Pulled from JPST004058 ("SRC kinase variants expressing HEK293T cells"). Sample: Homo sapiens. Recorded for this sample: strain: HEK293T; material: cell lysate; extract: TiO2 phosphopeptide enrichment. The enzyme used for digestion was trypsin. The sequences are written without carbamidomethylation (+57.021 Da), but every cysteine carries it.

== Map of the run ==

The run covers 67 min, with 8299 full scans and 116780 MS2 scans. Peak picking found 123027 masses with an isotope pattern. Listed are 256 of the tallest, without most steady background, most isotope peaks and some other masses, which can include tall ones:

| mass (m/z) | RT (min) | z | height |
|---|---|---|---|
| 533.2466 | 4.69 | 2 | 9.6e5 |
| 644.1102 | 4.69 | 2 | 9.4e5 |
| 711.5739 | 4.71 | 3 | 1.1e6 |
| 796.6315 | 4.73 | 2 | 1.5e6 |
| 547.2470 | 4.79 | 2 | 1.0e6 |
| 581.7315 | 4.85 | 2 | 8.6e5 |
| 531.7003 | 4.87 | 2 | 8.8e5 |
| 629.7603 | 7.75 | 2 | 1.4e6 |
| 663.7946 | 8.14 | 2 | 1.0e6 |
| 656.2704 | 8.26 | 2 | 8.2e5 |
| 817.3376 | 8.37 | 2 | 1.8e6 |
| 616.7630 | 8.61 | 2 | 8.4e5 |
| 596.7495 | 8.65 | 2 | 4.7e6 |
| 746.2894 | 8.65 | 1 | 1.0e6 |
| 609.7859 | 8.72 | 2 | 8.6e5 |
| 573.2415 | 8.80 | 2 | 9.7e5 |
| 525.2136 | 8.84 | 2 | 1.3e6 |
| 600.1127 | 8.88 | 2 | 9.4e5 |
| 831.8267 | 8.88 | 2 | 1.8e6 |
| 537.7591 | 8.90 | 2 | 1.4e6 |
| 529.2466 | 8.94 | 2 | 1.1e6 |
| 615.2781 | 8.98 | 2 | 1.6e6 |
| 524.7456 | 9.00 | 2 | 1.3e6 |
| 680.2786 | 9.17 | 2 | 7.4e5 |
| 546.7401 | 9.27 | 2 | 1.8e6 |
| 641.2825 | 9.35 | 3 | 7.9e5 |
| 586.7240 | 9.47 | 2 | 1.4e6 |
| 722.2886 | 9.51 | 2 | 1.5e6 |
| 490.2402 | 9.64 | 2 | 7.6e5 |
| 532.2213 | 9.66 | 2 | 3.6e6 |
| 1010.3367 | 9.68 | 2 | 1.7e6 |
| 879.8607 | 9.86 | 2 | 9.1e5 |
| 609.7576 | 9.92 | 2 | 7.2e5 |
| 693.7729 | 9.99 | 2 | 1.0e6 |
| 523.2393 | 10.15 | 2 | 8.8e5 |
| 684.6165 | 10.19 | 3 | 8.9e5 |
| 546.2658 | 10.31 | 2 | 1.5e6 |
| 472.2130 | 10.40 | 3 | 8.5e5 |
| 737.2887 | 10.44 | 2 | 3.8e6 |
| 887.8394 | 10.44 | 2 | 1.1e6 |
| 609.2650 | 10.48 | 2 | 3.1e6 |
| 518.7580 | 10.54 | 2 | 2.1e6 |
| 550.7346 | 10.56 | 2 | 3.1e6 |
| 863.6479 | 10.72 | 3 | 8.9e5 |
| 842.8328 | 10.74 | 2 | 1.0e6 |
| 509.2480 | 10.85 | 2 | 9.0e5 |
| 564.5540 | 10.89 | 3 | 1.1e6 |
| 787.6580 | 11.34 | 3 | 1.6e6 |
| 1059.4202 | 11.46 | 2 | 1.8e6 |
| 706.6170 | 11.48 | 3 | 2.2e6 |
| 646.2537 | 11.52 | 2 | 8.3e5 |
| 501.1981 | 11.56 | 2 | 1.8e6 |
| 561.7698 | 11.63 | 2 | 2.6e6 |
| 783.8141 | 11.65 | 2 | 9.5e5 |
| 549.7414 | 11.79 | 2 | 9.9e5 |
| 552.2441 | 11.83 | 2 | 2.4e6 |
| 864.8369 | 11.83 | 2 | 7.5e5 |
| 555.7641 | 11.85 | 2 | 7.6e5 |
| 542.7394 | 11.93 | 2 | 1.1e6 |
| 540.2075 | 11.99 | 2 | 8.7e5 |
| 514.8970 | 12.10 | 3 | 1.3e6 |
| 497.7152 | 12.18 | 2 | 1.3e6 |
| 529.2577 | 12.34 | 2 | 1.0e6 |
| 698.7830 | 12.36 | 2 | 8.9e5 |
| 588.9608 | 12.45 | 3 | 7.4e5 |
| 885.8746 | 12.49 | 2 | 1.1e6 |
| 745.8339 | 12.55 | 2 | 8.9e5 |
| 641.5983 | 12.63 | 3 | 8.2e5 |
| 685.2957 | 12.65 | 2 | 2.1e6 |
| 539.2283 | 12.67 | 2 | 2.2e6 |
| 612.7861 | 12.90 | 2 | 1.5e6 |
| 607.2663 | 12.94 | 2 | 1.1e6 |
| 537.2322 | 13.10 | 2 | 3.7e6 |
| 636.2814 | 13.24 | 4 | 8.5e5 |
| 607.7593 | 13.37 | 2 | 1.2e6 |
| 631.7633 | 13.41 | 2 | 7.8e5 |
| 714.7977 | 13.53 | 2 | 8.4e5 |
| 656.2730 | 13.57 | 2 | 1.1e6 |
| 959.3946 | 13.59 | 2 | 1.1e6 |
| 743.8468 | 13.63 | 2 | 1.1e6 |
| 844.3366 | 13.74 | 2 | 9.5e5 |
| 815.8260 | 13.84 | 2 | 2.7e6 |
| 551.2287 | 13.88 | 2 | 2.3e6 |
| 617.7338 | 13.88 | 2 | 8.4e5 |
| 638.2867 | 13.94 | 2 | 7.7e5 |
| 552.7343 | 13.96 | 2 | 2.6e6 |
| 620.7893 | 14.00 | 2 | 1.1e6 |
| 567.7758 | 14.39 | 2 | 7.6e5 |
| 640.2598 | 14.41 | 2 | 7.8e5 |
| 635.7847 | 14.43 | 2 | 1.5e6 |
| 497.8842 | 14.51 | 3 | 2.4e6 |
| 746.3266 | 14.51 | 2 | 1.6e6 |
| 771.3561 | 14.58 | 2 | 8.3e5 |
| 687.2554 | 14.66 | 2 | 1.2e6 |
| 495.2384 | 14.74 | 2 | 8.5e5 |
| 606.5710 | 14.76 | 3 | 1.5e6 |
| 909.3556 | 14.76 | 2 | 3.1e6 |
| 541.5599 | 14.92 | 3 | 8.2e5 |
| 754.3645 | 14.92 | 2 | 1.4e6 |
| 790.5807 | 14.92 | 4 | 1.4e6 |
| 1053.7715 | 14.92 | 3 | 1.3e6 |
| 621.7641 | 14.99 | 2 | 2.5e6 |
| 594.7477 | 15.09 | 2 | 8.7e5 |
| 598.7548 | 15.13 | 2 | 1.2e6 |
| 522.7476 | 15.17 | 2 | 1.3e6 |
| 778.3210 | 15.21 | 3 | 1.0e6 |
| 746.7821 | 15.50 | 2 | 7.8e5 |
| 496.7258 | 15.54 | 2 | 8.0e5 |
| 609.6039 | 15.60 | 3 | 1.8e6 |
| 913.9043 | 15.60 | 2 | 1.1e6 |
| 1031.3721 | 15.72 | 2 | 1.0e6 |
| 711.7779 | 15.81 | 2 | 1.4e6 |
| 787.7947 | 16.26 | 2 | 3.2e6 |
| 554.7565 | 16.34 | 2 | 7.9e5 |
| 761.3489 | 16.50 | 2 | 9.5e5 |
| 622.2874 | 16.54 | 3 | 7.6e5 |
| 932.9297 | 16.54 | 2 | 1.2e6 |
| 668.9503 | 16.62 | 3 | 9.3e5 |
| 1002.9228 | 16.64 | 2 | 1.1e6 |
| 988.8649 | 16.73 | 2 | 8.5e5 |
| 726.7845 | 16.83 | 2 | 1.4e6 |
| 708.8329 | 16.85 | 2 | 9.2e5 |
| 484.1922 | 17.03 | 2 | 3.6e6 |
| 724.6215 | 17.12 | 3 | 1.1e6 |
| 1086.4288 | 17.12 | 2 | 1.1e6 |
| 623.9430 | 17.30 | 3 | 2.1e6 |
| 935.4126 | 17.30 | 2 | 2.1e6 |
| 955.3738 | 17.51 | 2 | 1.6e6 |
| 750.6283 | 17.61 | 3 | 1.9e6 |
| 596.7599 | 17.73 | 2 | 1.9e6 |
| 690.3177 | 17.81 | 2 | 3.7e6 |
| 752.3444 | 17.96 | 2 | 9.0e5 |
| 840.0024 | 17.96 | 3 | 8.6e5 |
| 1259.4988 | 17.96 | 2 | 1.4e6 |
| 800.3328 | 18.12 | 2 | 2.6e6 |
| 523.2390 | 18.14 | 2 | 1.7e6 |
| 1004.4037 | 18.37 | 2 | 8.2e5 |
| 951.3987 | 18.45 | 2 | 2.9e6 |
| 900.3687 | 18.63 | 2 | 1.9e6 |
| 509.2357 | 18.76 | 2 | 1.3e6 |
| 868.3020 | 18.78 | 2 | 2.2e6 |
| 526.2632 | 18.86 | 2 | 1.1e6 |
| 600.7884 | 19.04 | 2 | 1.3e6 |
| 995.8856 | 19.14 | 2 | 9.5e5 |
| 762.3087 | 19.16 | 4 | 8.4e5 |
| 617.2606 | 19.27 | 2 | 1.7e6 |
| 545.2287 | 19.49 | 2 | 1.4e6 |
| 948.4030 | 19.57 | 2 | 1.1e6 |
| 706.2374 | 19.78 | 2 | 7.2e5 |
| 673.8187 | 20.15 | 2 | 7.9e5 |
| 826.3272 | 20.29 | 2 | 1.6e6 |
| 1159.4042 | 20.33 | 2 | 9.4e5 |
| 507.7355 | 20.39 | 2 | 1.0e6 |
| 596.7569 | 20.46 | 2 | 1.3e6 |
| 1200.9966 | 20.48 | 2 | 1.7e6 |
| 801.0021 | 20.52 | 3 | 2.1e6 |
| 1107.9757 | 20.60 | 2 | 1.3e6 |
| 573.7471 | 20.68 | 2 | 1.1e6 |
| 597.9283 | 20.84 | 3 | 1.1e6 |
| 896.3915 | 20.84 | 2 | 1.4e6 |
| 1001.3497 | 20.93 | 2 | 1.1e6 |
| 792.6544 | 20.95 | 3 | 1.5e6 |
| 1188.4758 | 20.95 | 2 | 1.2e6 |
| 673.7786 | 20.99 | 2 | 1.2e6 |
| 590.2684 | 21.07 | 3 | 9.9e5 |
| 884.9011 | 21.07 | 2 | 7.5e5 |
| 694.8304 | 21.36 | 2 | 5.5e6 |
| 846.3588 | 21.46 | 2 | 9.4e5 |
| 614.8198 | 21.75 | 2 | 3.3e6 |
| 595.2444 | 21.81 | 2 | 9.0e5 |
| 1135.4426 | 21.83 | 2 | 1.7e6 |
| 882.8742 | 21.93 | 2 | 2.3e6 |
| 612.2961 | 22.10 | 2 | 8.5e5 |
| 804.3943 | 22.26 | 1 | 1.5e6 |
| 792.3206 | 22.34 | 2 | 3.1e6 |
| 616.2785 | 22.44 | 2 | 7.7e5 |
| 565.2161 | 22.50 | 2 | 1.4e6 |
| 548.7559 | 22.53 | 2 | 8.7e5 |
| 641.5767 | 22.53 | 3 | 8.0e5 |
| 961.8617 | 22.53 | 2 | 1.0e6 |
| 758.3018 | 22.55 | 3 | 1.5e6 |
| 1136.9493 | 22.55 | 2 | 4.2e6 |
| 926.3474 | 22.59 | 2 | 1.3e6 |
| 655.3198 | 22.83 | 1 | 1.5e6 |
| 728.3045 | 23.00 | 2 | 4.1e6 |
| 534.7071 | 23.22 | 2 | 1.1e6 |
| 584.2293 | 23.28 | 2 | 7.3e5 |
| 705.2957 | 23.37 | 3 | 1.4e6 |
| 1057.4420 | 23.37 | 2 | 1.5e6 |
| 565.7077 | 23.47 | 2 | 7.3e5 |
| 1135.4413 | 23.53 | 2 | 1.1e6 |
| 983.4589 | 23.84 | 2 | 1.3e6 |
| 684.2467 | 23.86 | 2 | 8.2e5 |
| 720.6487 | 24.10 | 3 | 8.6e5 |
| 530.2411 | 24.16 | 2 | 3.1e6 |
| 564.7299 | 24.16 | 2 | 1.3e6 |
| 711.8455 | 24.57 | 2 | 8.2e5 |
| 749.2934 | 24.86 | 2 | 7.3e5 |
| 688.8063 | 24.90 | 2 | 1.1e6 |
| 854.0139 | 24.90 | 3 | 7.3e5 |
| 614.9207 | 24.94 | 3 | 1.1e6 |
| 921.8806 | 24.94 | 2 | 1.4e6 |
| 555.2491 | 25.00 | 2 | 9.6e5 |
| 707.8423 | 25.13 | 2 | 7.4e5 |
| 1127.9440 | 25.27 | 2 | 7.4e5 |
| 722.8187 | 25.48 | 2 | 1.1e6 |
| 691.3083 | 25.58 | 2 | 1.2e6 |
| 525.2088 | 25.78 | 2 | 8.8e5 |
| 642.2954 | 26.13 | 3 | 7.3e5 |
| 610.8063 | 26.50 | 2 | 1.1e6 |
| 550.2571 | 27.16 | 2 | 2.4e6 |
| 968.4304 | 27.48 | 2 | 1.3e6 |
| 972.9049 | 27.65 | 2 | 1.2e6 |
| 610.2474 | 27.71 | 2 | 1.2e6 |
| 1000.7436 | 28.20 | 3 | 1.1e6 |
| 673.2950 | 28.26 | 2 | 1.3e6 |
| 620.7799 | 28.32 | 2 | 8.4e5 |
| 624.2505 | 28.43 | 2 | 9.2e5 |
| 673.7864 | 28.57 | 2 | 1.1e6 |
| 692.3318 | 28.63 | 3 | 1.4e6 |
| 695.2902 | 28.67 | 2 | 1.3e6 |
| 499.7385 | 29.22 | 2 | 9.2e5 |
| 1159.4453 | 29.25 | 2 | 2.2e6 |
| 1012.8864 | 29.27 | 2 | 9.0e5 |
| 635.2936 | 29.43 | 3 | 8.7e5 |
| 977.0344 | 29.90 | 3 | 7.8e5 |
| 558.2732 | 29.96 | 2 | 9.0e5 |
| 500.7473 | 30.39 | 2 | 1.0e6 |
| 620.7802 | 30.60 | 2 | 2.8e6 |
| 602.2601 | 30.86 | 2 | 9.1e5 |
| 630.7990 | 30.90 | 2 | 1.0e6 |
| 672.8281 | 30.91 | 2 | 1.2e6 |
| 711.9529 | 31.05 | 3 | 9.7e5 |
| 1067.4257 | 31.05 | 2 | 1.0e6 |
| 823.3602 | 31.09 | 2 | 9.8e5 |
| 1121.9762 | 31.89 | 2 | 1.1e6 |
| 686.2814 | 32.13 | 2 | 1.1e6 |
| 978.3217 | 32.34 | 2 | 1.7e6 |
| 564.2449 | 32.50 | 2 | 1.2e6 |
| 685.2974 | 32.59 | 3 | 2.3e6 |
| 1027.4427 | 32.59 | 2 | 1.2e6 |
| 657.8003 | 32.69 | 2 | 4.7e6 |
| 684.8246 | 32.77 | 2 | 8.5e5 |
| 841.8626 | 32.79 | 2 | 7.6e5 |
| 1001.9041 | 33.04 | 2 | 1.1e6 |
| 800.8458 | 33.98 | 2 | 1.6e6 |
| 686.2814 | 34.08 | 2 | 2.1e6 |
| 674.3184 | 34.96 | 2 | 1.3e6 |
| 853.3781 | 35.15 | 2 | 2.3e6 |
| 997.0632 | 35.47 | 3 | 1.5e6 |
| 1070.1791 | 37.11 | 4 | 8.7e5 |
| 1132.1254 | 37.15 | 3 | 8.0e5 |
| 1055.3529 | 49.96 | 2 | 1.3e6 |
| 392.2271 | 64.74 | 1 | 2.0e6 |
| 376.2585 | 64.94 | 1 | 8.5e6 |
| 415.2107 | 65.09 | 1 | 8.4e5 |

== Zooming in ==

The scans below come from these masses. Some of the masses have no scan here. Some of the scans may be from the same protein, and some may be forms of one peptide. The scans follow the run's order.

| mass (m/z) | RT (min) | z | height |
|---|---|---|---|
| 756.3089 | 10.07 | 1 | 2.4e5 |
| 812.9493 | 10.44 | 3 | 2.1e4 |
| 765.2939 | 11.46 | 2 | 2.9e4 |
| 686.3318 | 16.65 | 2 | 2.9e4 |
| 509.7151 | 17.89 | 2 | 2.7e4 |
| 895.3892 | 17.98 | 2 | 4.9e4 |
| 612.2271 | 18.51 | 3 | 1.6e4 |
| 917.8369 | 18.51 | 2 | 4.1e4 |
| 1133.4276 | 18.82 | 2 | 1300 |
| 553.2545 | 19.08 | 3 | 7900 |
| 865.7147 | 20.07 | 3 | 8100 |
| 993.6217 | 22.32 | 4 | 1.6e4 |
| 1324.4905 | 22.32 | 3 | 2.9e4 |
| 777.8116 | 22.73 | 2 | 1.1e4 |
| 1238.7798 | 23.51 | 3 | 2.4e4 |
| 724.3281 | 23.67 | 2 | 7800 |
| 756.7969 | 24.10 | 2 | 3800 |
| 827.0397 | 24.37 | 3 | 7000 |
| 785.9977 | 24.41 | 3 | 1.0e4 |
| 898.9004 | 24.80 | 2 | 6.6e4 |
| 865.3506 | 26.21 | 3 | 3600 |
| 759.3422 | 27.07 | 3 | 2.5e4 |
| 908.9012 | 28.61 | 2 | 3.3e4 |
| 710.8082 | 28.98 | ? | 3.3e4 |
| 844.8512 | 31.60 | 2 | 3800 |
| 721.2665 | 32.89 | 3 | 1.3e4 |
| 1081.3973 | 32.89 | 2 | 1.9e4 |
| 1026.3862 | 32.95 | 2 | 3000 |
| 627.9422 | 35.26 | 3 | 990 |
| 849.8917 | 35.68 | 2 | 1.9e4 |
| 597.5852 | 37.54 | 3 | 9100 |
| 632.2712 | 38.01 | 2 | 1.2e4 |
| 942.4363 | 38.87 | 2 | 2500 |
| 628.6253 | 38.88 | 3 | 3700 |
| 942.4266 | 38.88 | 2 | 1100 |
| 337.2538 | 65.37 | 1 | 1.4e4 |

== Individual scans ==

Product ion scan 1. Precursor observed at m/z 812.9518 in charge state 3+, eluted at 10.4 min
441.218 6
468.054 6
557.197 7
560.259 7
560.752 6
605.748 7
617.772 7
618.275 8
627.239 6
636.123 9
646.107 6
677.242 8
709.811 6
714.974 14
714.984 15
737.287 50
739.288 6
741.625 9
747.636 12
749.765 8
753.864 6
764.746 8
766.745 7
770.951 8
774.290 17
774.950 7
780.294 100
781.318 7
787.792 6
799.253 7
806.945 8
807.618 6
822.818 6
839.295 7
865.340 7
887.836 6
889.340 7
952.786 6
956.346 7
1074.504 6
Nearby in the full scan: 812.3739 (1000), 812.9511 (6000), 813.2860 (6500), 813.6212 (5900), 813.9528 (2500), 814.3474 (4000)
Proposed sequence: no peptide assigned

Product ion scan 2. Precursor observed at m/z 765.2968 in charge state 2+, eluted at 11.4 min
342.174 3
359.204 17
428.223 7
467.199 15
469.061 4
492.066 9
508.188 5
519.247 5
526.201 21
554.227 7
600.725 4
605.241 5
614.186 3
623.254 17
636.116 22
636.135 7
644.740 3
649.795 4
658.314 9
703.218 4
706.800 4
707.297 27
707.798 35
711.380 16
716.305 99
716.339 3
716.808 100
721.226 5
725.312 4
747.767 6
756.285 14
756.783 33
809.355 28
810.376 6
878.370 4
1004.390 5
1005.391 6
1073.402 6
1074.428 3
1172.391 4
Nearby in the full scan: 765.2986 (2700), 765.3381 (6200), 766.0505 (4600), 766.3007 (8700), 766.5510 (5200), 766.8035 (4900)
Proposed sequence: NQSHSS(+79.97)PSVS(+79.97)PSR
Estimated confidence: almost certain
Competing matches: nothing close
Protein: E3 ubiquitin-protein ligase RBBP6 (RBBP6, Q7Z6E9)
Identified fragments:
ion	m/z
y3	359.204
y4	526.201
y7	809.355
y10^2	600.725
b4	467.199
b5	554.227
b6	721.226
b9	1004.390
y3-17	342.174
y4-98	428.223
y4-18	508.188
y7-98	711.380
y8-98	878.370
b6-98	623.254
b6-18	703.218
b10-98	1073.402
p-98^2	716.305
p-18^2	756.285
p-17^2	756.783
p-98^2 iso1	716.808
b9 iso1	1005.391

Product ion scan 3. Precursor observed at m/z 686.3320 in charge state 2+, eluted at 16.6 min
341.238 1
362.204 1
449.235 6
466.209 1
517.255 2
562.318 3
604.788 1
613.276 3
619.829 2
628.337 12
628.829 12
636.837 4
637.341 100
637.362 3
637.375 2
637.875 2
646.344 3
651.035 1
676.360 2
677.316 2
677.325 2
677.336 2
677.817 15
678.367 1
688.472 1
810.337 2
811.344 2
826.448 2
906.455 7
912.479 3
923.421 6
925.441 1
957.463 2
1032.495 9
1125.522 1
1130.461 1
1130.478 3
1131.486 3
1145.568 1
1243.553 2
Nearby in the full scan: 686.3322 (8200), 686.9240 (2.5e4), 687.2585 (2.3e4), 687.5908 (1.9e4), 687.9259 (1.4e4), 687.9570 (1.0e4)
Proposed sequence: KIGS(+79.97)TENISNTK
Estimated confidence: almost certain
Competing matches: nothing close
Protein: E3 ubiquitin-protein ligase RBBP6 (RBBP6, Q7Z6E9)
Identified fragments:
ion	m/z
y3	362.204
y4	449.235
y5	562.318
y6	676.360
y8	906.455
y10	1130.478
y11	1243.553
b4	466.209
b7	810.337
b8	923.421
b11^2	613.276
y10-98	1032.495
y11-98	1145.568
b9-98	912.479
p-98^2	637.341
p-18^2	677.325
p-17^2	677.817
y10 iso1	1131.486

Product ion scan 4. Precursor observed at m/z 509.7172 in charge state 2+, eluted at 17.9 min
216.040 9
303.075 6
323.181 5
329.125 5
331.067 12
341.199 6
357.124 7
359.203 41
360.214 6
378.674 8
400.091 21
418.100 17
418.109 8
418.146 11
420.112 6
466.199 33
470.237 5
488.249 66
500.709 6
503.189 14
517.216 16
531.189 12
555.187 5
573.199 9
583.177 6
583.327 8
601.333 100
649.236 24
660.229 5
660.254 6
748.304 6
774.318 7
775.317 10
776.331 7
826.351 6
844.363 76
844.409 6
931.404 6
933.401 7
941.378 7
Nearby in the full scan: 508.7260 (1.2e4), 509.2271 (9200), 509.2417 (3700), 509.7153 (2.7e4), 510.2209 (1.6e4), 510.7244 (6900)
Proposed sequence: SSY(+79.97)LESPR
Estimated confidence: almost certain
Competing matches: nothing close
Protein: YLP motif-containing protein 1 (YLPM1, P49750)
Identified fragments:
ion	m/z
y3	359.203
y4	488.249
y5	601.333
y6	844.363
y7	931.404
y7^2	466.199
b3	418.100
b4	531.189
b5	660.229
y3-18	341.199
y4-18	470.237
y5-18	583.327
y6-18	826.351
b3-18	400.091
a4	503.189
p-18^2	500.709
int(Y(+79.97)L-28)	329.125
int(Y(+79.97)L)	357.124
int(SY(+79.97)LE)	573.199

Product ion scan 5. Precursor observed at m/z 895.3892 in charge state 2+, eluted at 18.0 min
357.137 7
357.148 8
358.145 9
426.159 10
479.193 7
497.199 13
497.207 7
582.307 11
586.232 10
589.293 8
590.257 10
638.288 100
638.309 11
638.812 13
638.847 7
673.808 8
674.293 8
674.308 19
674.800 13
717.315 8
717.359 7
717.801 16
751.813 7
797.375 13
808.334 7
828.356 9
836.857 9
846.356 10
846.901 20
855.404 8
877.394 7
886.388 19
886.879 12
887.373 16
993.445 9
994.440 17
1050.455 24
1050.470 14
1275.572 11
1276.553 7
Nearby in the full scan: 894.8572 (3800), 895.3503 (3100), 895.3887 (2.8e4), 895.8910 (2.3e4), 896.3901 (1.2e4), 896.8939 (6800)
Proposed sequence: (-17.03)-QSTGSAPQGPAY(+79.97)HGVNR
Estimated confidence: highly likely
Competing matches: nothing close
Protein: AT-rich interactive domain-containing protein 1A (ARID1A, O14497)
Identified fragments:
ion	m/z
y5	582.307
y8	993.445
y9	1050.455
y11	1275.572
y11^2	638.288
y12^2	673.808
y13^2	717.315
b4	357.137
b16^2	808.334
b5-18	426.159
b6-18	497.199
p-18^2	886.388
p-17^2	886.879
p-17^2 iso1	887.373

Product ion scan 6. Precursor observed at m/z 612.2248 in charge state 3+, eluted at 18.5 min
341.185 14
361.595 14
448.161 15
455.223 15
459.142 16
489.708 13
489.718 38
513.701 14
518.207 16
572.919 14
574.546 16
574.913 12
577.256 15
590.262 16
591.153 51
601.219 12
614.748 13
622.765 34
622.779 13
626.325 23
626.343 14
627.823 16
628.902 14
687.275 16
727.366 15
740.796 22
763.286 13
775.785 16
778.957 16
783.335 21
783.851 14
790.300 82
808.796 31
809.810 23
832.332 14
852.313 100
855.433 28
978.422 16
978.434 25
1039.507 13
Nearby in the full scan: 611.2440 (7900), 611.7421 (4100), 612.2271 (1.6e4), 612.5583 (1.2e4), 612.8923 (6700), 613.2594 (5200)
Proposed sequence: MSY(+79.97)EPNKDPY(+79.97)GSMR
Estimated confidence: highly likely
Competing matches: nothing close
Protein: AT-rich interactive domain-containing protein 1A (ARID1A, O14497)
Identified fragments:
ion	m/z
y6	790.300
y10^2	622.765
y11^2	687.275
y12^2	808.796
y13^2	852.313
b4	591.153
int(KDP)	341.185
int(PNKD)	455.223

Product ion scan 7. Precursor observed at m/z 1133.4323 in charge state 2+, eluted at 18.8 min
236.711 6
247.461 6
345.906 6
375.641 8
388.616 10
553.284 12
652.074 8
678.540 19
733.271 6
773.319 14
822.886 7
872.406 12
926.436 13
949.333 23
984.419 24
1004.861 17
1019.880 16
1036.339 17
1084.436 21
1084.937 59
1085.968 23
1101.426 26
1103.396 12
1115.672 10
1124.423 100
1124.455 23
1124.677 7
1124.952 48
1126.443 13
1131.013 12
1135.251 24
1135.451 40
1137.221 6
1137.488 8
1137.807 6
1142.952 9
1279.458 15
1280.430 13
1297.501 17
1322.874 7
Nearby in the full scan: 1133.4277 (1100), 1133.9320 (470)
Proposed sequence: EKQEEEVDY(+79.97)ESEEEEER
Estimated confidence: highly likely
Competing matches: nothing close
Protein: DNA-directed RNA polymerase I subunit RPA1 (POLR1A, O95602)
Identified fragments:
ion	m/z
y9	1279.458
y15^2	1004.861
b6	773.319
b7	872.406
p-98^2	1084.436
p-18^2	1124.423

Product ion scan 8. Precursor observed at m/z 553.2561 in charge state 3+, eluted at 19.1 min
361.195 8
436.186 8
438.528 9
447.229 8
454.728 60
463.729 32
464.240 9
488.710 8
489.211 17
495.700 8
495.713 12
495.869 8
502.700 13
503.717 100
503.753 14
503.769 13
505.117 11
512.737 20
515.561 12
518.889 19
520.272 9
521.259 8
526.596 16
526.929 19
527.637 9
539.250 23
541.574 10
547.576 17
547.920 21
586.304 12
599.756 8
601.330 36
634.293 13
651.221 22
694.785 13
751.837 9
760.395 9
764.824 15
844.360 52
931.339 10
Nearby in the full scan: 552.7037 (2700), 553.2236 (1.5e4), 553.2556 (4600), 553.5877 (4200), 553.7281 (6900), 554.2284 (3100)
Proposed sequence: IREY(+79.97)PERGDTWR
Estimated confidence: highly likely
Competing matches: nothing close
Protein: YLP motif-containing protein 1 (YLPM1, P49750)
Identified fragments:
ion	m/z
y2	361.195
y5	634.293
y10^2	694.785
y11^3	515.561
b7^2	512.737
p-17^3	547.576

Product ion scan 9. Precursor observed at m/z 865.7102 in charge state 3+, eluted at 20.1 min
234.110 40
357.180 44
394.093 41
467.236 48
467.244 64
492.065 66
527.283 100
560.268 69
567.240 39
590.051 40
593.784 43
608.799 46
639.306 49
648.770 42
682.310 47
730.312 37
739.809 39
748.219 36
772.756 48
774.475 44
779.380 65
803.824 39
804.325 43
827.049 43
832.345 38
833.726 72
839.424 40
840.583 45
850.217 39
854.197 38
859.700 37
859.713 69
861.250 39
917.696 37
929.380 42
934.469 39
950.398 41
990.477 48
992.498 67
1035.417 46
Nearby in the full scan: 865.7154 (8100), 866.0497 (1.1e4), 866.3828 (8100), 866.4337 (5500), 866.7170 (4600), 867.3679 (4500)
Proposed sequence: HVTTAEGT(+79.97)PGTTDQEGPPPDGPPEK
Estimated confidence: more likely than not
Competing matches: nothing close
Protein: AT-rich interactive domain-containing protein 1A (ARID1A, O14497), if the peptide is right
Identified fragments:
ion	m/z
y5	527.283
y9^2	467.236
y10	990.477
y11^2	560.268
y18^2	950.398
b6	639.306
p-18^3	859.713

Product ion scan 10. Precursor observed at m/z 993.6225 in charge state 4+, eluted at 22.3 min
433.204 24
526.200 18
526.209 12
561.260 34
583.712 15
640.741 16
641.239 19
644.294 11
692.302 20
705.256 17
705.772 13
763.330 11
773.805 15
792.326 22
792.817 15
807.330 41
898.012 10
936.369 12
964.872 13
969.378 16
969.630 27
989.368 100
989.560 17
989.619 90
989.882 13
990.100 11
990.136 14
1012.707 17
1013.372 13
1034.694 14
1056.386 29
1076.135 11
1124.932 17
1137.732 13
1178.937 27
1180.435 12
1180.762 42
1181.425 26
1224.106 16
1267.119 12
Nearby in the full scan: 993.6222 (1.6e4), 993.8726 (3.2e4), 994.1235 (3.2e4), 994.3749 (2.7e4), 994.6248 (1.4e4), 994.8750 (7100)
Proposed sequence: EKQEEEVDY(+79.97)ESEEEEEREGEENDDEDMQEER
Estimated confidence: highly likely
Competing matches: EKQEEEVDYES(+79.97)EEEEEREGEENDDEDMQEER - less likely
Localization is not certain.
Protein: DNA-directed RNA polymerase I subunit RPA1 (POLR1A, O95602)
Identified fragments, taking the likeliest candidate:
ion	m/z
y3	433.204
y4	561.260
y5	692.302
y6	807.330
y7	936.369
y8^2	526.200
y9^2	583.712
y10^2	640.741
y11^2	705.256
b5	644.294
b21^3	898.012
b24^3	1012.707
b27^3	1137.732
b28^3	1180.435
p-17^4	989.368
y10^2 iso1	641.239
p-17^4 iso1	989.619
b28^3 iso1	1180.762

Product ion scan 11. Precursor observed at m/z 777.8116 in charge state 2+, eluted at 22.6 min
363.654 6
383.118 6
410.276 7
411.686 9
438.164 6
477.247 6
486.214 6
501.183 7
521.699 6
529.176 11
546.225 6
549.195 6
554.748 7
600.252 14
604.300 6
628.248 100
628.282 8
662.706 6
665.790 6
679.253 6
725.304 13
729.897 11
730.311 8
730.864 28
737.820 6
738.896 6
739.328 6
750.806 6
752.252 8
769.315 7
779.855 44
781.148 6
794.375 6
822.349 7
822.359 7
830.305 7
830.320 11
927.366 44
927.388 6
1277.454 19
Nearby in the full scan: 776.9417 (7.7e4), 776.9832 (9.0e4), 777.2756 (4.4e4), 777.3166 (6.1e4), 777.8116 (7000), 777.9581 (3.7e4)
Proposed sequence: Y(+79.97)REVPPPY(+79.97)DMK
Estimated confidence: almost certain
Competing matches: nothing close
Protein: E3 ubiquitin-protein ligase RBBP6 (RBBP6, Q7Z6E9)
Identified fragments:
ion	m/z
y6	830.320
y7	927.366
b3	529.176
b4	628.248
b5	725.304
b6	822.359
b6^2	411.686
b9	1277.454
b2-17	383.118
a3	501.183
a4	600.252

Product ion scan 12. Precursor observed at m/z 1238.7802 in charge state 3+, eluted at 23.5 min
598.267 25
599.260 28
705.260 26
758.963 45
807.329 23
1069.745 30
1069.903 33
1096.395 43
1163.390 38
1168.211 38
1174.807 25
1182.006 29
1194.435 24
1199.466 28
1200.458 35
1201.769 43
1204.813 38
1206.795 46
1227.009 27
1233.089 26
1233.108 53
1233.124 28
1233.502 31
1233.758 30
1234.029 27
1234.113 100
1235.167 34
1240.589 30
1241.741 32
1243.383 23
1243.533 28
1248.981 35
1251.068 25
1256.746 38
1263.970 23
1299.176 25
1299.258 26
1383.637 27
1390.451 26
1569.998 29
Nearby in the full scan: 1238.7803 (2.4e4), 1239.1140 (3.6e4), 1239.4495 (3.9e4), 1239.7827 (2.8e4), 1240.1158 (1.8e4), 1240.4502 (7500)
Proposed sequence: QEEEVDY(+79.97)ESEEEEEREGEENDDEDMQEER
Estimated confidence: about even
Competing matches: QEEEVDYES(+79.97)EEEEEREGEENDDEDMQEER - less likely
Localization is not certain.
Protein: DNA-directed RNA polymerase I subunit RPA1 (POLR1A, O95602), if the peptide is right
Identified fragments, taking the likeliest candidate:
ion	m/z
y6	807.329
y11^2	705.260
y17^2	1069.903
p-17^3	1233.108

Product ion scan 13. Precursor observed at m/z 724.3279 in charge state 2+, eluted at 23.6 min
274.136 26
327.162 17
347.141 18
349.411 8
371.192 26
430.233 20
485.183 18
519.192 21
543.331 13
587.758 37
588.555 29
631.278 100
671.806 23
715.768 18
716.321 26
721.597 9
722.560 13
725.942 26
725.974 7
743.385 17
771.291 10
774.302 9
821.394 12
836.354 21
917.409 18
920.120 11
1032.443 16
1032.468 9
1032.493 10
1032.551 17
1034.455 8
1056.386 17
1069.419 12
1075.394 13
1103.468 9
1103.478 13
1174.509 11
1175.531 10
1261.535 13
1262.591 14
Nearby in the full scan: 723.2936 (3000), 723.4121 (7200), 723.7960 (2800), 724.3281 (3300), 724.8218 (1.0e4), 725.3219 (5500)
Proposed sequence: SVSAADIERY(+79.97)EK
Estimated confidence: almost certain
Competing matches: nothing close
Protein: Katanin p60 ATPase-containing subunit A1 (KATNA1, O75449)
Identified fragments:
ion	m/z
y3	519.192
y6	917.409
y7	1032.443
y8	1103.478
y9	1174.509
y9^2	587.758
y10	1261.535
y10^2	631.278
b3	274.136
y11-18^2	671.806
b4-18	327.162
int(AADI)	371.192

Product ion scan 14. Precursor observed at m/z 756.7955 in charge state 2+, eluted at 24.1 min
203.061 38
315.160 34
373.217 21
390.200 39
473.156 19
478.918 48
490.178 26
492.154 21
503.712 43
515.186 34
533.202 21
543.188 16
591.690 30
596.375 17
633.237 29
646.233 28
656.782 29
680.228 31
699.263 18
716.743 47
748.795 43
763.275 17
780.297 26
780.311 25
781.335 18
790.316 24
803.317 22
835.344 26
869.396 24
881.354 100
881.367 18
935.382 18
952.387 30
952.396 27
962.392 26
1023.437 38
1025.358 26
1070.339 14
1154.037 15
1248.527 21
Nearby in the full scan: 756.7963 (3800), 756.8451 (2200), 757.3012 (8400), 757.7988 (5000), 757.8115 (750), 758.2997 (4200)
Proposed sequence: EMNDAATFY(+79.97)TNR
Estimated confidence: highly likely
Competing matches: nothing close
Protein: Adenylyl cyclase-associated protein 2 (CAP2, P40123)
Identified fragments:
ion	m/z
y4	633.237
y5	780.311
y6	881.354
y7	952.396
y8	1023.437
y5-17	763.275
y7-17	935.382
y8-17^2	503.712
b5-18	543.188
int(TFY(+79.97))	492.154

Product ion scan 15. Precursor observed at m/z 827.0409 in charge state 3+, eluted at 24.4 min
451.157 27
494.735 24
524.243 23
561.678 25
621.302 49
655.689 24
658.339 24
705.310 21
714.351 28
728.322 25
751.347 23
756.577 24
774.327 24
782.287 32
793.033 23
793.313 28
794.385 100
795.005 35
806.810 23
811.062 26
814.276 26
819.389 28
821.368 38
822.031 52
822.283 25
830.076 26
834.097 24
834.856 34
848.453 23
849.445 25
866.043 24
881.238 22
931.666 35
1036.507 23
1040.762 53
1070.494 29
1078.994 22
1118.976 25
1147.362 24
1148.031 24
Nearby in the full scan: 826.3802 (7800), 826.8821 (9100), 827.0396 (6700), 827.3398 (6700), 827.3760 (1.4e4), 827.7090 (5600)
Proposed sequence: NKS(+79.97)PAAVTEPETNKFDSTGYDK
Estimated confidence: less likely
Competing matches: NKSPAAVT(+79.97)EPETNKFDSTGYDK - less likely; NKSPAAVTEPETNKFDS(+79.97)TGYDK - less likely
Localization is not certain.
Protein: Katanin p60 ATPase-containing subunit A1 (KATNA1, O75449), if the peptide is right
Identified fragments, taking the likeliest candidate:
ion	m/z
y13^2	751.347
y20^2	1118.976
p-98^3	794.385
p-17^3	821.368

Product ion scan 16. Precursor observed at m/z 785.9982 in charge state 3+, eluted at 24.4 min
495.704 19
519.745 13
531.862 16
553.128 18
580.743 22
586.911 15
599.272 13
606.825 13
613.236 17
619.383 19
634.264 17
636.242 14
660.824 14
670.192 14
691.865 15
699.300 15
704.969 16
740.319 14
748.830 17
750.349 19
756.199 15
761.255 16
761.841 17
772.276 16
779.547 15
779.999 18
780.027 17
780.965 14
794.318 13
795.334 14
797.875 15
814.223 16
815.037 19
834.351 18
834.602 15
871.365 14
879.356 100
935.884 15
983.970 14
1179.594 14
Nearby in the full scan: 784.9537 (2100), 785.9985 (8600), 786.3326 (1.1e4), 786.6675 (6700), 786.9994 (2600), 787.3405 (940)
Proposed sequence: DQQNLPY(+79.97)GVTPAS(+79.97)PSGHSQGR
Estimated confidence: less likely
Competing matches: DQQNLPY(+79.97)GVTPASPSGHS(+79.97)QGR - less likely; DQQNLPY(+79.97)GVTPASPS(+79.97)GHSQGR - less likely; DQQNLPYGVT(+79.97)PAS(+79.97)PSGHSQGR - less likely
Localization is not certain.
Protein: Serine/threonine-protein kinase MARK2 (MARK2, Q7KZI7), if the peptide is right
Identified fragments, taking the likeliest candidate:
ion	m/z
y11^2	580.743
y16^2	879.356
y17^2	935.884
y19^3	704.969
b5	599.272
p-18^3	779.999

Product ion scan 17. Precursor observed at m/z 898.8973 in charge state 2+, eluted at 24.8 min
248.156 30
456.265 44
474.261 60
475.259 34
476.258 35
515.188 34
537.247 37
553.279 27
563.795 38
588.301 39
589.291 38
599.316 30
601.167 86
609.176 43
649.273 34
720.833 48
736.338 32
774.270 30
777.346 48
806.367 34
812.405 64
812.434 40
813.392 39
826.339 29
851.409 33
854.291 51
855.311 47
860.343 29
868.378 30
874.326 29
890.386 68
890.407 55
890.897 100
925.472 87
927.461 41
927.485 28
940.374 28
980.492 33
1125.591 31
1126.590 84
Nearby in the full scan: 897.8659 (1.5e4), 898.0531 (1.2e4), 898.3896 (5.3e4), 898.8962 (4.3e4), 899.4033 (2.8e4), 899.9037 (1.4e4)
Proposed sequence: EY(+79.97)LKVVS(+79.97)ETNDAIR
Estimated confidence: about even
Competing matches: EY(+79.97)LKVVSET(+79.97)NDAIR - less likely
Localization is not certain.
Protein: Spermatogenesis-associated protein 17 (SPATA17, Q96L03), if the peptide is right
Identified fragments, taking the likeliest candidate:
ion	m/z
y4	474.261
y5	588.301
b6	812.405
y4-18	456.265
p-17^2	890.386

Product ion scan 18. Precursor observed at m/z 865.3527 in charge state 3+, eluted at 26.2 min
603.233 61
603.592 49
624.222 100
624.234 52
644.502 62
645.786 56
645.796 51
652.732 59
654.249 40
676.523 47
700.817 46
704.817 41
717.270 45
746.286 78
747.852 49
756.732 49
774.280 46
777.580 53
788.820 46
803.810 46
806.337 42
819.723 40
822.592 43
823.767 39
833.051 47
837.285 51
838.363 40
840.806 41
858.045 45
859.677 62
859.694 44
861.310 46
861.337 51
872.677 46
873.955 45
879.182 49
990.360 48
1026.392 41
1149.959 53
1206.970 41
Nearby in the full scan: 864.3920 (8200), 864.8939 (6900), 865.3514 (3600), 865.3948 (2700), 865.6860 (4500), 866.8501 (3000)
Proposed sequence: KAPGSDPFMSSGQGPN(+0.98)GGM(+15.99)GDPY(+79.97)SR
Estimated confidence: about even
Competing matches: nothing close
Protein: AT-rich interactive domain-containing protein 1A (ARID1A, O14497), if the peptide is right
Identified fragments:
ion	m/z
y6	774.280
y11^2	624.222
y12^2	652.732
b13^2	645.796
p-17^3	859.677

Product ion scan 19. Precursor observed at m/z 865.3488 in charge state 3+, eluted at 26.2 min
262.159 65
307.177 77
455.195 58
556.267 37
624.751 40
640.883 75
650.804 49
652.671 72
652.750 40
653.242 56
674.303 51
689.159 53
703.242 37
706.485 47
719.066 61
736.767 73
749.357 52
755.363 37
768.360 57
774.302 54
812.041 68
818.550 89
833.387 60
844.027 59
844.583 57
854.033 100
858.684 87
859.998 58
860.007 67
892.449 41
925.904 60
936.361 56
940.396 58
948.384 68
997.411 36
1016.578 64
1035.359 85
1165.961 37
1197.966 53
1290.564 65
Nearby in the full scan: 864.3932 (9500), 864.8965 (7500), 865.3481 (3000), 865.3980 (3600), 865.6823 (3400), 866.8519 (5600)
Proposed sequence: KAPGSDPFMSSGQGPN(+0.98)GGM(+15.99)GDPY(+79.97)SR
Estimated confidence: about even
Competing matches: nothing close
Protein: AT-rich interactive domain-containing protein 1A (ARID1A, O14497), if the peptide is right
Identified fragments:
ion	m/z
y9	1035.359
y23^2	1197.966
b6	556.267
b13	1290.564
b14^2	674.303
y14-17^2	736.767
y23-64^2	1165.961

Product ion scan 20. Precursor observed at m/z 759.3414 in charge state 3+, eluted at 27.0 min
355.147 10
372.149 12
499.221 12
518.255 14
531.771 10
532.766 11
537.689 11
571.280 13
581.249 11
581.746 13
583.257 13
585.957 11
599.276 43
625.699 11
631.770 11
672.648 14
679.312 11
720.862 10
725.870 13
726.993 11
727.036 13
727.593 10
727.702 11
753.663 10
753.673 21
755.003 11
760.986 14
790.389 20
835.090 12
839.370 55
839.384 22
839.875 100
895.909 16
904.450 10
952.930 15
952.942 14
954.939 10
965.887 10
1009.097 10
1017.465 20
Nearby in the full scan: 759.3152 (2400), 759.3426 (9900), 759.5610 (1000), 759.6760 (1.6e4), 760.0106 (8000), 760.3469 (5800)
Proposed sequence: DQQNLPYGVTPAS(+79.97)PSGHSQGR
Estimated confidence: less likely
Competing matches: DQQNLPYGVTPASPSGHS(+79.97)QGR - less likely; DQQNLPYGVTPASPS(+79.97)GHSQGR - less likely; DQQNLPYGVT(+79.97)PASPSGHSQGR - less likely
Localization is not certain.
Protein: Serine/threonine-protein kinase MARK2 (MARK2, Q7KZI7), if the peptide is right
Identified fragments, taking the likeliest candidate:
ion	m/z
y16^2	839.370
y17^2	895.909
b3	372.149
b5	599.276
a5	571.280
p-17^3	753.663
int(PYGVT)	518.255
y16^2 iso1	839.875

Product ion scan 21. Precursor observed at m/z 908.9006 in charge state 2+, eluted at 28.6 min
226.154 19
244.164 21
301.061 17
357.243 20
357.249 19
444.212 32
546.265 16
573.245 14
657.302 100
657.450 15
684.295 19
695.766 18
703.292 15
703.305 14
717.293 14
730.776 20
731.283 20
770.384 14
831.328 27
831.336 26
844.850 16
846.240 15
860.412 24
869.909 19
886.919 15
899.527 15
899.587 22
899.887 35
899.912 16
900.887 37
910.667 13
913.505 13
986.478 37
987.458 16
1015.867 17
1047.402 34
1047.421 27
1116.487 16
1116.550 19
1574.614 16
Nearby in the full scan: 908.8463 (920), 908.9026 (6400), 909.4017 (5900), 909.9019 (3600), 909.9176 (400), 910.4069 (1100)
Proposed sequence: KDAEEEESELGY(+79.97)IPK
Estimated confidence: almost certain
Competing matches: nothing close
Protein: YLP motif-containing protein 1 (YLPM1, P49750)
Identified fragments:
ion	m/z
y2	244.164
y3	357.249
y5	657.302
y6	770.384
y14^2	844.850
b4	444.212
b5	573.245
b7	831.336
b9	1047.402
b12^2	730.776
y2-18	226.154
b6-18	684.295
p-18^2	899.887
b12^2 iso1	731.283

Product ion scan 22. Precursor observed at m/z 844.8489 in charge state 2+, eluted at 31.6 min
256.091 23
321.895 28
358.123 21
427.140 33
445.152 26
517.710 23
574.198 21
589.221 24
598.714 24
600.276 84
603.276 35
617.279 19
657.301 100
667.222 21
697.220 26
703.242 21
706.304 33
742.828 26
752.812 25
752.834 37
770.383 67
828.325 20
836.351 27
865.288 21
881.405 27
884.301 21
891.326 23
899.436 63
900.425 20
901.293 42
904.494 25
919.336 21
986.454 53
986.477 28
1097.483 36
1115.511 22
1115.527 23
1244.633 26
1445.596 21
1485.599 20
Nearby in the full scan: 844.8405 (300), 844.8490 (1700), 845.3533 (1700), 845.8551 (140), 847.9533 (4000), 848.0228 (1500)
Against scan 21, the neutral mass is about 128.10 Da lighter. Recurring here: that scan's y5 and y6. Shifted by that mass: scan 21's b5 to 445.152 (b4 here), b7 to 703.242 (b6 here).
Proposed sequence: DAEEEESELGY(+79.97)IPK
Estimated confidence: almost certain
Competing matches: nothing close
Protein: YLP motif-containing protein 1 (YLPM1, P49750)
Identified fragments:
ion	m/z
y4	600.276
y5	657.301
y6	770.383
y7	899.436
y8	986.454
y9	1115.511
b4	445.152
b5	574.198
b6	703.242
y7-18	881.405
y9-18	1097.483
y12-17	1485.599
b4-18	427.140
b8-18	901.293
p-17^2	836.351

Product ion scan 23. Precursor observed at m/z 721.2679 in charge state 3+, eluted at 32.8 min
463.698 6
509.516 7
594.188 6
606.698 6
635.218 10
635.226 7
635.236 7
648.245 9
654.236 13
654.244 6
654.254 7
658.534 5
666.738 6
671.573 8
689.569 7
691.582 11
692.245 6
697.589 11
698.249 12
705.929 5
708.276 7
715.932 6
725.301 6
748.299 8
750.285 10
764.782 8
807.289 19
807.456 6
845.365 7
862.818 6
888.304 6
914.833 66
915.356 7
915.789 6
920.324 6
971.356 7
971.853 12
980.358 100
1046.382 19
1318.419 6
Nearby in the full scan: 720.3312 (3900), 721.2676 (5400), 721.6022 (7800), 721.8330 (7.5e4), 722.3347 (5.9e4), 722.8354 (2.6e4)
Proposed sequence: AMMSQSGHEY(+79.97)DPINY(+79.97)MK
Estimated confidence: highly likely
Competing matches: nothing close
Protein: E3 ubiquitin-protein ligase RBBP6 (RBBP6, Q7Z6E9)
Identified fragments:
ion	m/z
y4	635.226
y5	748.299
y6	845.365
y9^2	666.738
y12^2	807.289
y14^2	914.833
y15^2	980.358
y16^3	697.589
y13-17^2	862.818
y15-18^2	971.356
y15-17^2	971.853

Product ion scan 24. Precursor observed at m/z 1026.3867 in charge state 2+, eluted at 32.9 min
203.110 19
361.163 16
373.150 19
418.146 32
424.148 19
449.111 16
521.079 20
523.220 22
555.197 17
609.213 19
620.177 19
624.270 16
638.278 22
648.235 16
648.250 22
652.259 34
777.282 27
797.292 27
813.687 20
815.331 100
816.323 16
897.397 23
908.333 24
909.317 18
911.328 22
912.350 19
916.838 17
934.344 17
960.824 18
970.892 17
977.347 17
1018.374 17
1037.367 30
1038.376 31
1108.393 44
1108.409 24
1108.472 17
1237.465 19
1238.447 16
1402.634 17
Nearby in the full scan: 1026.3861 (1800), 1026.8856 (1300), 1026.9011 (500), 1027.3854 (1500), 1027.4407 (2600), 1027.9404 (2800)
Proposed sequence: VMEYEYEAEMEETY(+79.97)R
Estimated confidence: almost certain
Competing matches: nothing close
Protein: YLP motif-containing protein 1 (YLPM1, P49750)
Identified fragments:
ion	m/z
y2	418.146
y4	648.235
y5	777.282
y6	908.333
y7	1037.367
y8	1108.409
y9	1237.465
y13^2	911.328
b4	523.220
b5	652.259
b6	815.331
a5	624.270
y7 iso1	1038.376

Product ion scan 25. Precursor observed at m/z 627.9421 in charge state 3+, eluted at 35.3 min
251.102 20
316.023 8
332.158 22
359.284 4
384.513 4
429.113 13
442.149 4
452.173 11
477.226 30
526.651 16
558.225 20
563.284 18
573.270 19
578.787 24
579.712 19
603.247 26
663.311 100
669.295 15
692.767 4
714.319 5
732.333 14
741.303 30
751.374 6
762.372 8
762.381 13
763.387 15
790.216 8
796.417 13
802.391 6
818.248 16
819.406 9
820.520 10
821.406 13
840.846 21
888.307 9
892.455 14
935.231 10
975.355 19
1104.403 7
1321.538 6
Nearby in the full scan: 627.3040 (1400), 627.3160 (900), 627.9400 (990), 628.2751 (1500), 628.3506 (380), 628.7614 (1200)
Proposed sequence: SVVDYNAY(+79.97)AGVWSQDK
Estimated confidence: more likely than not
Competing matches: SVVDY(+79.97)NAYAGVWSQDK - less likely; S(+79.97)VVDYNAYAGVWSQDK - less likely
Localization is not certain.
Protein: YTH domain-containing family protein 3 (YTHDF3, Q7Z739)
Identified fragments, taking the likeliest candidate:
ion	m/z
y4	477.226
y5	663.311
y5^2	332.158
y6	762.381
y7	819.406
y12^2	741.303
y9-18^2	558.225
b7-17	732.333
b8-17	975.355

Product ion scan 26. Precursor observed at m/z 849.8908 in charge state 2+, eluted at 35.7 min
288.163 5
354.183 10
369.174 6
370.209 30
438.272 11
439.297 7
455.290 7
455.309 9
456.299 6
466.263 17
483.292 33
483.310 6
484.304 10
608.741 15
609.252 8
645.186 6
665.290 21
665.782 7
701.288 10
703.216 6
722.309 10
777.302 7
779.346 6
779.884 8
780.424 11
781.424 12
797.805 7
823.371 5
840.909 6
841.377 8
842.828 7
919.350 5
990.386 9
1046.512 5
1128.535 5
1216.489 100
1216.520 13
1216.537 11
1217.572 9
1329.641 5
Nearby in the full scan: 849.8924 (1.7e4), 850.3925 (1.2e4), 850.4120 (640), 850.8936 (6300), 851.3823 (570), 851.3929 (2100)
Proposed sequence: AALNLPEAASY(+79.97)DEVR
Estimated confidence: highly likely
Competing matches: nothing close
Protein: DNA-directed RNA polymerase I subunit RPA1 (POLR1A, O95602)
Identified fragments:
ion	m/z
y7	919.350
y8	990.386
y10	1216.489
y10^2	608.741
y11^2	665.290
y12^2	722.309
b4	370.209
b5	483.292
b8	780.424
b5-17	466.263
p-17^2	841.377
int(PEAA)	369.174
int(LNLP)	438.272

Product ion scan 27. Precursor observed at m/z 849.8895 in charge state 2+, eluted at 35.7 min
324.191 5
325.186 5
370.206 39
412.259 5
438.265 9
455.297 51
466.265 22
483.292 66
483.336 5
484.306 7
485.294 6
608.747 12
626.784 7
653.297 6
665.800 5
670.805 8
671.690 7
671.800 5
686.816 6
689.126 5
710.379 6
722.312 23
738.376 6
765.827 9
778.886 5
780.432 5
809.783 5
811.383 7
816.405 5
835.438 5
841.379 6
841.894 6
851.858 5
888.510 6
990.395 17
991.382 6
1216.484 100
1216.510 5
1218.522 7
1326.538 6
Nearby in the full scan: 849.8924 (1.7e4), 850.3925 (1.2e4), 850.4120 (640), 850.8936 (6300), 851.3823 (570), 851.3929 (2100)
The same precursor as scan 26 and at about the same time. Shared peaks include scan 26's b4, b5, b8, y8, y10, y10^2 and y12^2.
Proposed sequence: AALNLPEAASY(+79.97)DEVR
Estimated confidence: about even
Competing matches: AALNLPEAAS(+79.97)YDEVR - less likely
Localization is not certain.
Protein: DNA-directed RNA polymerase I subunit RPA1 (POLR1A, O95602)
Identified fragments, taking the likeliest candidate:
ion	m/z
y8	990.395
y10	1216.484
y10^2	608.747
y12^2	722.312
b4	370.206
b5	483.292
b8	780.432
b5-17	466.265
a5	455.297
p-17^2	841.379
int(NLP)	325.186

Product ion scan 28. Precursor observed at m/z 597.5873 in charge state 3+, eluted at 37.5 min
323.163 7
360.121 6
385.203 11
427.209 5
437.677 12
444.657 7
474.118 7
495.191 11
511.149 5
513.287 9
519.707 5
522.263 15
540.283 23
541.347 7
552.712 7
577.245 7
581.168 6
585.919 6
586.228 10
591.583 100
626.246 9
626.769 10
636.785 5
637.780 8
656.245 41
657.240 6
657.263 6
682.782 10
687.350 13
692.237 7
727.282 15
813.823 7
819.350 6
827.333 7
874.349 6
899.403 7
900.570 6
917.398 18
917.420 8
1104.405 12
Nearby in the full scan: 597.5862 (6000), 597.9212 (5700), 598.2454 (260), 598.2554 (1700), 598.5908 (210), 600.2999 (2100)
Proposed sequence: HTTSIFDDFAHY(+79.97)EK
Estimated confidence: almost certain
Competing matches: nothing close
Protein: YTH domain-containing family protein 3 (YTHDF3, Q7Z739) (or a close relative)
Identified fragments:
ion	m/z
y4	656.245
y5	727.282
y6	874.349
y6^2	437.677
y7^2	495.191
y8	1104.405
y8^2	552.712
y9^2	626.246
y10^2	682.782
y13^2	827.333
b5	540.283
b6	687.350
b8	917.398
b11^2	636.785
b5-18	522.263
b8-18	899.403
b13-18^2	813.823
p-18^3	591.583

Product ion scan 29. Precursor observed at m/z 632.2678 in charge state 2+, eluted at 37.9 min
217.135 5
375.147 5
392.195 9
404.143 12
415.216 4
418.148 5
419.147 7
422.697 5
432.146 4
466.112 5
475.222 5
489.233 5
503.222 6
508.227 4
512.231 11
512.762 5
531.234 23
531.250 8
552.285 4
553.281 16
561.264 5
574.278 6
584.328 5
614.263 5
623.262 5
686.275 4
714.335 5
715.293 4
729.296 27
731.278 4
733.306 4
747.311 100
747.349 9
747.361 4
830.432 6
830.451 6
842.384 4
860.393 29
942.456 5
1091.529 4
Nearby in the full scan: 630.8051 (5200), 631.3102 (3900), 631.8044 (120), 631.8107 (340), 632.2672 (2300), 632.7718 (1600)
Proposed sequence: (-17.03)-QEYLDTLY(+79.97)R
Estimated confidence: almost certain
Competing matches: nothing close
Protein: Eukaryotic translation initiation factor 3 subunit E (EIF3E, P60228)
Identified fragments:
ion	m/z
y2	418.148
y3	531.234
y5	747.311
y6	860.393
y7^2	512.231
b3	404.143
b6	733.306
y5-18	729.296
y6-18	842.384
y7-18^2	503.222
b6-18	715.293
p-18^2	623.262

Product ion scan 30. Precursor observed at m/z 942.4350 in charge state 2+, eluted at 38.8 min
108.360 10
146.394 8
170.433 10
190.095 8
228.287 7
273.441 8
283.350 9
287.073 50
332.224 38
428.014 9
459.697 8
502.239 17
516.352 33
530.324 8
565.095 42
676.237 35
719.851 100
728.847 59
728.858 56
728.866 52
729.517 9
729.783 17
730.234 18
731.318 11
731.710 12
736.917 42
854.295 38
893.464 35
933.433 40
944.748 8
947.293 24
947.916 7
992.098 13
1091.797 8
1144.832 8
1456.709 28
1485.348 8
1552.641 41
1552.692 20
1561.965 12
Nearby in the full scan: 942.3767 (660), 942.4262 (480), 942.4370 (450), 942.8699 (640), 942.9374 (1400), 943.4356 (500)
Proposed sequence: Y(+79.97)AIPTIDAEAY(+79.97)AIGKK
Estimated confidence: about even
Competing matches: Y(+79.97)AIPT(+79.97)IDAEAYAIGKK - less likely
Localization is not certain.
Protein: E3 ubiquitin-protein ligase RBBP6 (RBBP6, Q7Z6E9), if the peptide is right
Identified fragments, taking the likeliest candidate:
ion	m/z
y3	332.224
y5	516.352
y13	1456.709
y13^2	728.858
b13	1552.641
y13-18^2	719.851
p-18^2	933.433

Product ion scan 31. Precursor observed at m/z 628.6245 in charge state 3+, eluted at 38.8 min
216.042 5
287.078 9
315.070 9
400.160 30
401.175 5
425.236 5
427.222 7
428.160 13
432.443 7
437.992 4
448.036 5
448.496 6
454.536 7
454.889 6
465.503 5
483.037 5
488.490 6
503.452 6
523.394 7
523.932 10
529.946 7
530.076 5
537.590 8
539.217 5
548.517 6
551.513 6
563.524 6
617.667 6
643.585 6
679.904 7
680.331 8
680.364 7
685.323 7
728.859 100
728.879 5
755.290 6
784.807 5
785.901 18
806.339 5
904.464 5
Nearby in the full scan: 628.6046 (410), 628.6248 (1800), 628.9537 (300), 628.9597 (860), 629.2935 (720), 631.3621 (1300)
Proposed sequence: Y(+79.97)AIPTIDAEAY(+79.97)AIGKK
Estimated confidence: about even
Competing matches: nothing close
Protein: E3 ubiquitin-protein ligase RBBP6 (RBBP6, Q7Z6E9), if the peptide is right
Identified fragments:
ion	m/z
y12^2	680.331
y13^2	728.859
y14^3	523.932
b2	315.070
b3	428.160
a1	216.042
a2	287.078
a3	400.160
int(PTID)	427.222

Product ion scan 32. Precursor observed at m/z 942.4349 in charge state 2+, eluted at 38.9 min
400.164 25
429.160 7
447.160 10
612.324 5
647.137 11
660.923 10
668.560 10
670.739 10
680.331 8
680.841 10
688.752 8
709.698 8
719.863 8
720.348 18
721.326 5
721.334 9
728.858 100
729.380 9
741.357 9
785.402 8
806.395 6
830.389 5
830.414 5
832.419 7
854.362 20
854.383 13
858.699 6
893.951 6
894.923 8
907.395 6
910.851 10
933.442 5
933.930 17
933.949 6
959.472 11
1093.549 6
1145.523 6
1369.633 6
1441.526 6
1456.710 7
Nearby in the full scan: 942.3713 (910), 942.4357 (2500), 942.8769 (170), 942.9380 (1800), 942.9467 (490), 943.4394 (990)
Proposed sequence: Y(+79.97)AIPTIDAEAY(+79.97)AIGKK
Estimated confidence: highly likely
Competing matches: nothing close
Protein: E3 ubiquitin-protein ligase RBBP6 (RBBP6, Q7Z6E9)
Identified fragments:
ion	m/z
y7	830.414
y10	1145.523
y12^2	680.331
y13	1456.710
y13^2	728.858
y14^2	785.402
b7	854.362
y13-17^2	720.348
b6-18	721.334
b8-18	907.395
a3	400.164
p-17^2	933.930

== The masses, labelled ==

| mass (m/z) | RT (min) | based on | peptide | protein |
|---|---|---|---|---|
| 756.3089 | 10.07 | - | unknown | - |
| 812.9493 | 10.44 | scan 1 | unknown | - |
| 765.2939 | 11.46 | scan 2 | NQSHSS(+79.97)PSVS(+79.97)PSR | RBBP6 |
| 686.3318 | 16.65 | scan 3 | KIGS(+79.97)TENISNTK | RBBP6 |
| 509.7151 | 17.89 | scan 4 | SSY(+79.97)LESPR | YLPM1 |
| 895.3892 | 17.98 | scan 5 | (-17.03)-QSTGSAPQGPAY(+79.97)HGVNR | ARID1A |
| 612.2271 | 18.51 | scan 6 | MSY(+79.97)EPNKDPY(+79.97)GSMR | ARID1A |
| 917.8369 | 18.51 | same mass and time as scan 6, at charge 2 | MSY(+79.97)EPNKDPY(+79.97)GSMR | ARID1A |
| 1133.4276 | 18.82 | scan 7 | EKQEEEVDY(+79.97)ESEEEEER | POLR1A |
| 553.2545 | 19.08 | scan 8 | IREY(+79.97)PERGDTWR | YLPM1 |
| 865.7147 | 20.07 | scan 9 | HVTTAEGT(+79.97)PGTTDQEGPPPDGPPEK (uncertain) | ARID1A, if the peptide is right |
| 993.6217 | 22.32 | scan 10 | EKQEEEVDY(+79.97)ESEEEEEREGEENDDEDMQEER (site uncertain) | POLR1A |
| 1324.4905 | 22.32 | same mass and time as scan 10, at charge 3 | EKQEEEVDY(+79.97)ESEEEEEREGEENDDEDMQEER (site uncertain) | POLR1A |
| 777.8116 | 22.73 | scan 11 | Y(+79.97)REVPPPY(+79.97)DMK | RBBP6 |
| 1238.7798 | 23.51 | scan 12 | QEEEVDY(+79.97)ESEEEEEREGEENDDEDMQEER (uncertain) | POLR1A, if the peptide is right |
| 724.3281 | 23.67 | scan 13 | SVSAADIERY(+79.97)EK | KATNA1 |
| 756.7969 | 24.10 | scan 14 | EMNDAATFY(+79.97)TNR | CAP2 |
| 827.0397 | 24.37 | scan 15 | NKS(+79.97)PAAVTEPETNKFDSTGYDK (only a guess) | KATNA1, if the peptide is right |
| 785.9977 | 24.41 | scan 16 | DQQNLPY(+79.97)GVTPAS(+79.97)PSGHSQGR (only a guess) | MARK2, if the peptide is right |
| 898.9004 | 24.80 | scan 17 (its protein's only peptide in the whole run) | EY(+79.97)LKVVS(+79.97)ETNDAIR (uncertain) | SPATA17, if the peptide is right (rests on one peptide) |
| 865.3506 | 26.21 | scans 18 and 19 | KAPGSDPFMSSGQGPN(+0.98)GGM(+15.99)GDPY(+79.97)SR (uncertain) | ARID1A, if the peptide is right |
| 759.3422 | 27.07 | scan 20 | DQQNLPYGVTPAS(+79.97)PSGHSQGR (only a guess) | MARK2, if the peptide is right |
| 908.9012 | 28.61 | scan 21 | KDAEEEESELGY(+79.97)IPK | YLPM1 |
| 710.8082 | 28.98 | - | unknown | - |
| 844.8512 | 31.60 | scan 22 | DAEEEESELGY(+79.97)IPK | YLPM1 |
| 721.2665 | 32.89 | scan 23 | AMMSQSGHEY(+79.97)DPINY(+79.97)MK | RBBP6 |
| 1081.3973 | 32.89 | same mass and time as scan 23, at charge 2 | AMMSQSGHEY(+79.97)DPINY(+79.97)MK | RBBP6 |
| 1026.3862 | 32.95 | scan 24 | VMEYEYEAEMEETY(+79.97)R | YLPM1 |
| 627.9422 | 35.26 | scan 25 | SVVDYNAY(+79.97)AGVWSQDK (site uncertain) | YTHDF3 |
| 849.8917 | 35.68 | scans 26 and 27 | AALNLPEAASY(+79.97)DEVR | POLR1A |
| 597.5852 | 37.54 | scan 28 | HTTSIFDDFAHY(+79.97)EK | YTHDF3 (or a close relative) |
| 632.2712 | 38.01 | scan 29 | (-17.03)-QEYLDTLY(+79.97)R | EIF3E |
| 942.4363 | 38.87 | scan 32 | Y(+79.97)AIPTIDAEAY(+79.97)AIGKK | RBBP6 |
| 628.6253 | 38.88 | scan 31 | Y(+79.97)AIPTIDAEAY(+79.97)AIGKK (uncertain) | RBBP6, if the peptide is right |
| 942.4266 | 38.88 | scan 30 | Y(+79.97)AIPTIDAEAY(+79.97)AIGKK (only a guess) | RBBP6, if the peptide is right |
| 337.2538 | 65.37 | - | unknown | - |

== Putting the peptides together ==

- Scans 2, 3, 11, 23 and 32: 5 peptides of E3 ubiquitin-protein ligase RBBP6 (RBBP6, Q7Z6E9). These scans cover residues 133-149, 218-233, 799-809, 1218-1229 and 1690-1702 of its 1792 residues. Scans 30 and 31 may belong here too.
- Scans 4, 8, 21, 22 and 24: 5 peptides of YLP motif-containing protein 1 (YLPM1, P49750). These scans cover residues 751-758, 1373-1384, 1896-1910 and 2028-2042 of its 2146 residues.
- Scans 5 and 6: 2 peptides of AT-rich interactive domain-containing protein 1A (ARID1A, O14497). These scans cover residues 1224-1237 and 1512-1528 of its 2285 residues. Scans 9, 18 and 19 may belong here too.
- Scans 7, 10, 26 and 27: 3 peptides of DNA-directed RNA polymerase I subunit RPA1 (POLR1A, O95602). These scans cover residues 829-843 and 1419-1449 of its 1720 residues. Scan 12 may belong here too.
- Scans 25 and 28: 2 peptides of YTH domain-containing family protein 3 (YTHDF3, Q7Z739). These scans cover residues 481-496 and 555-568 of its 585 residues. 1 of the peptides could also come from a close relative.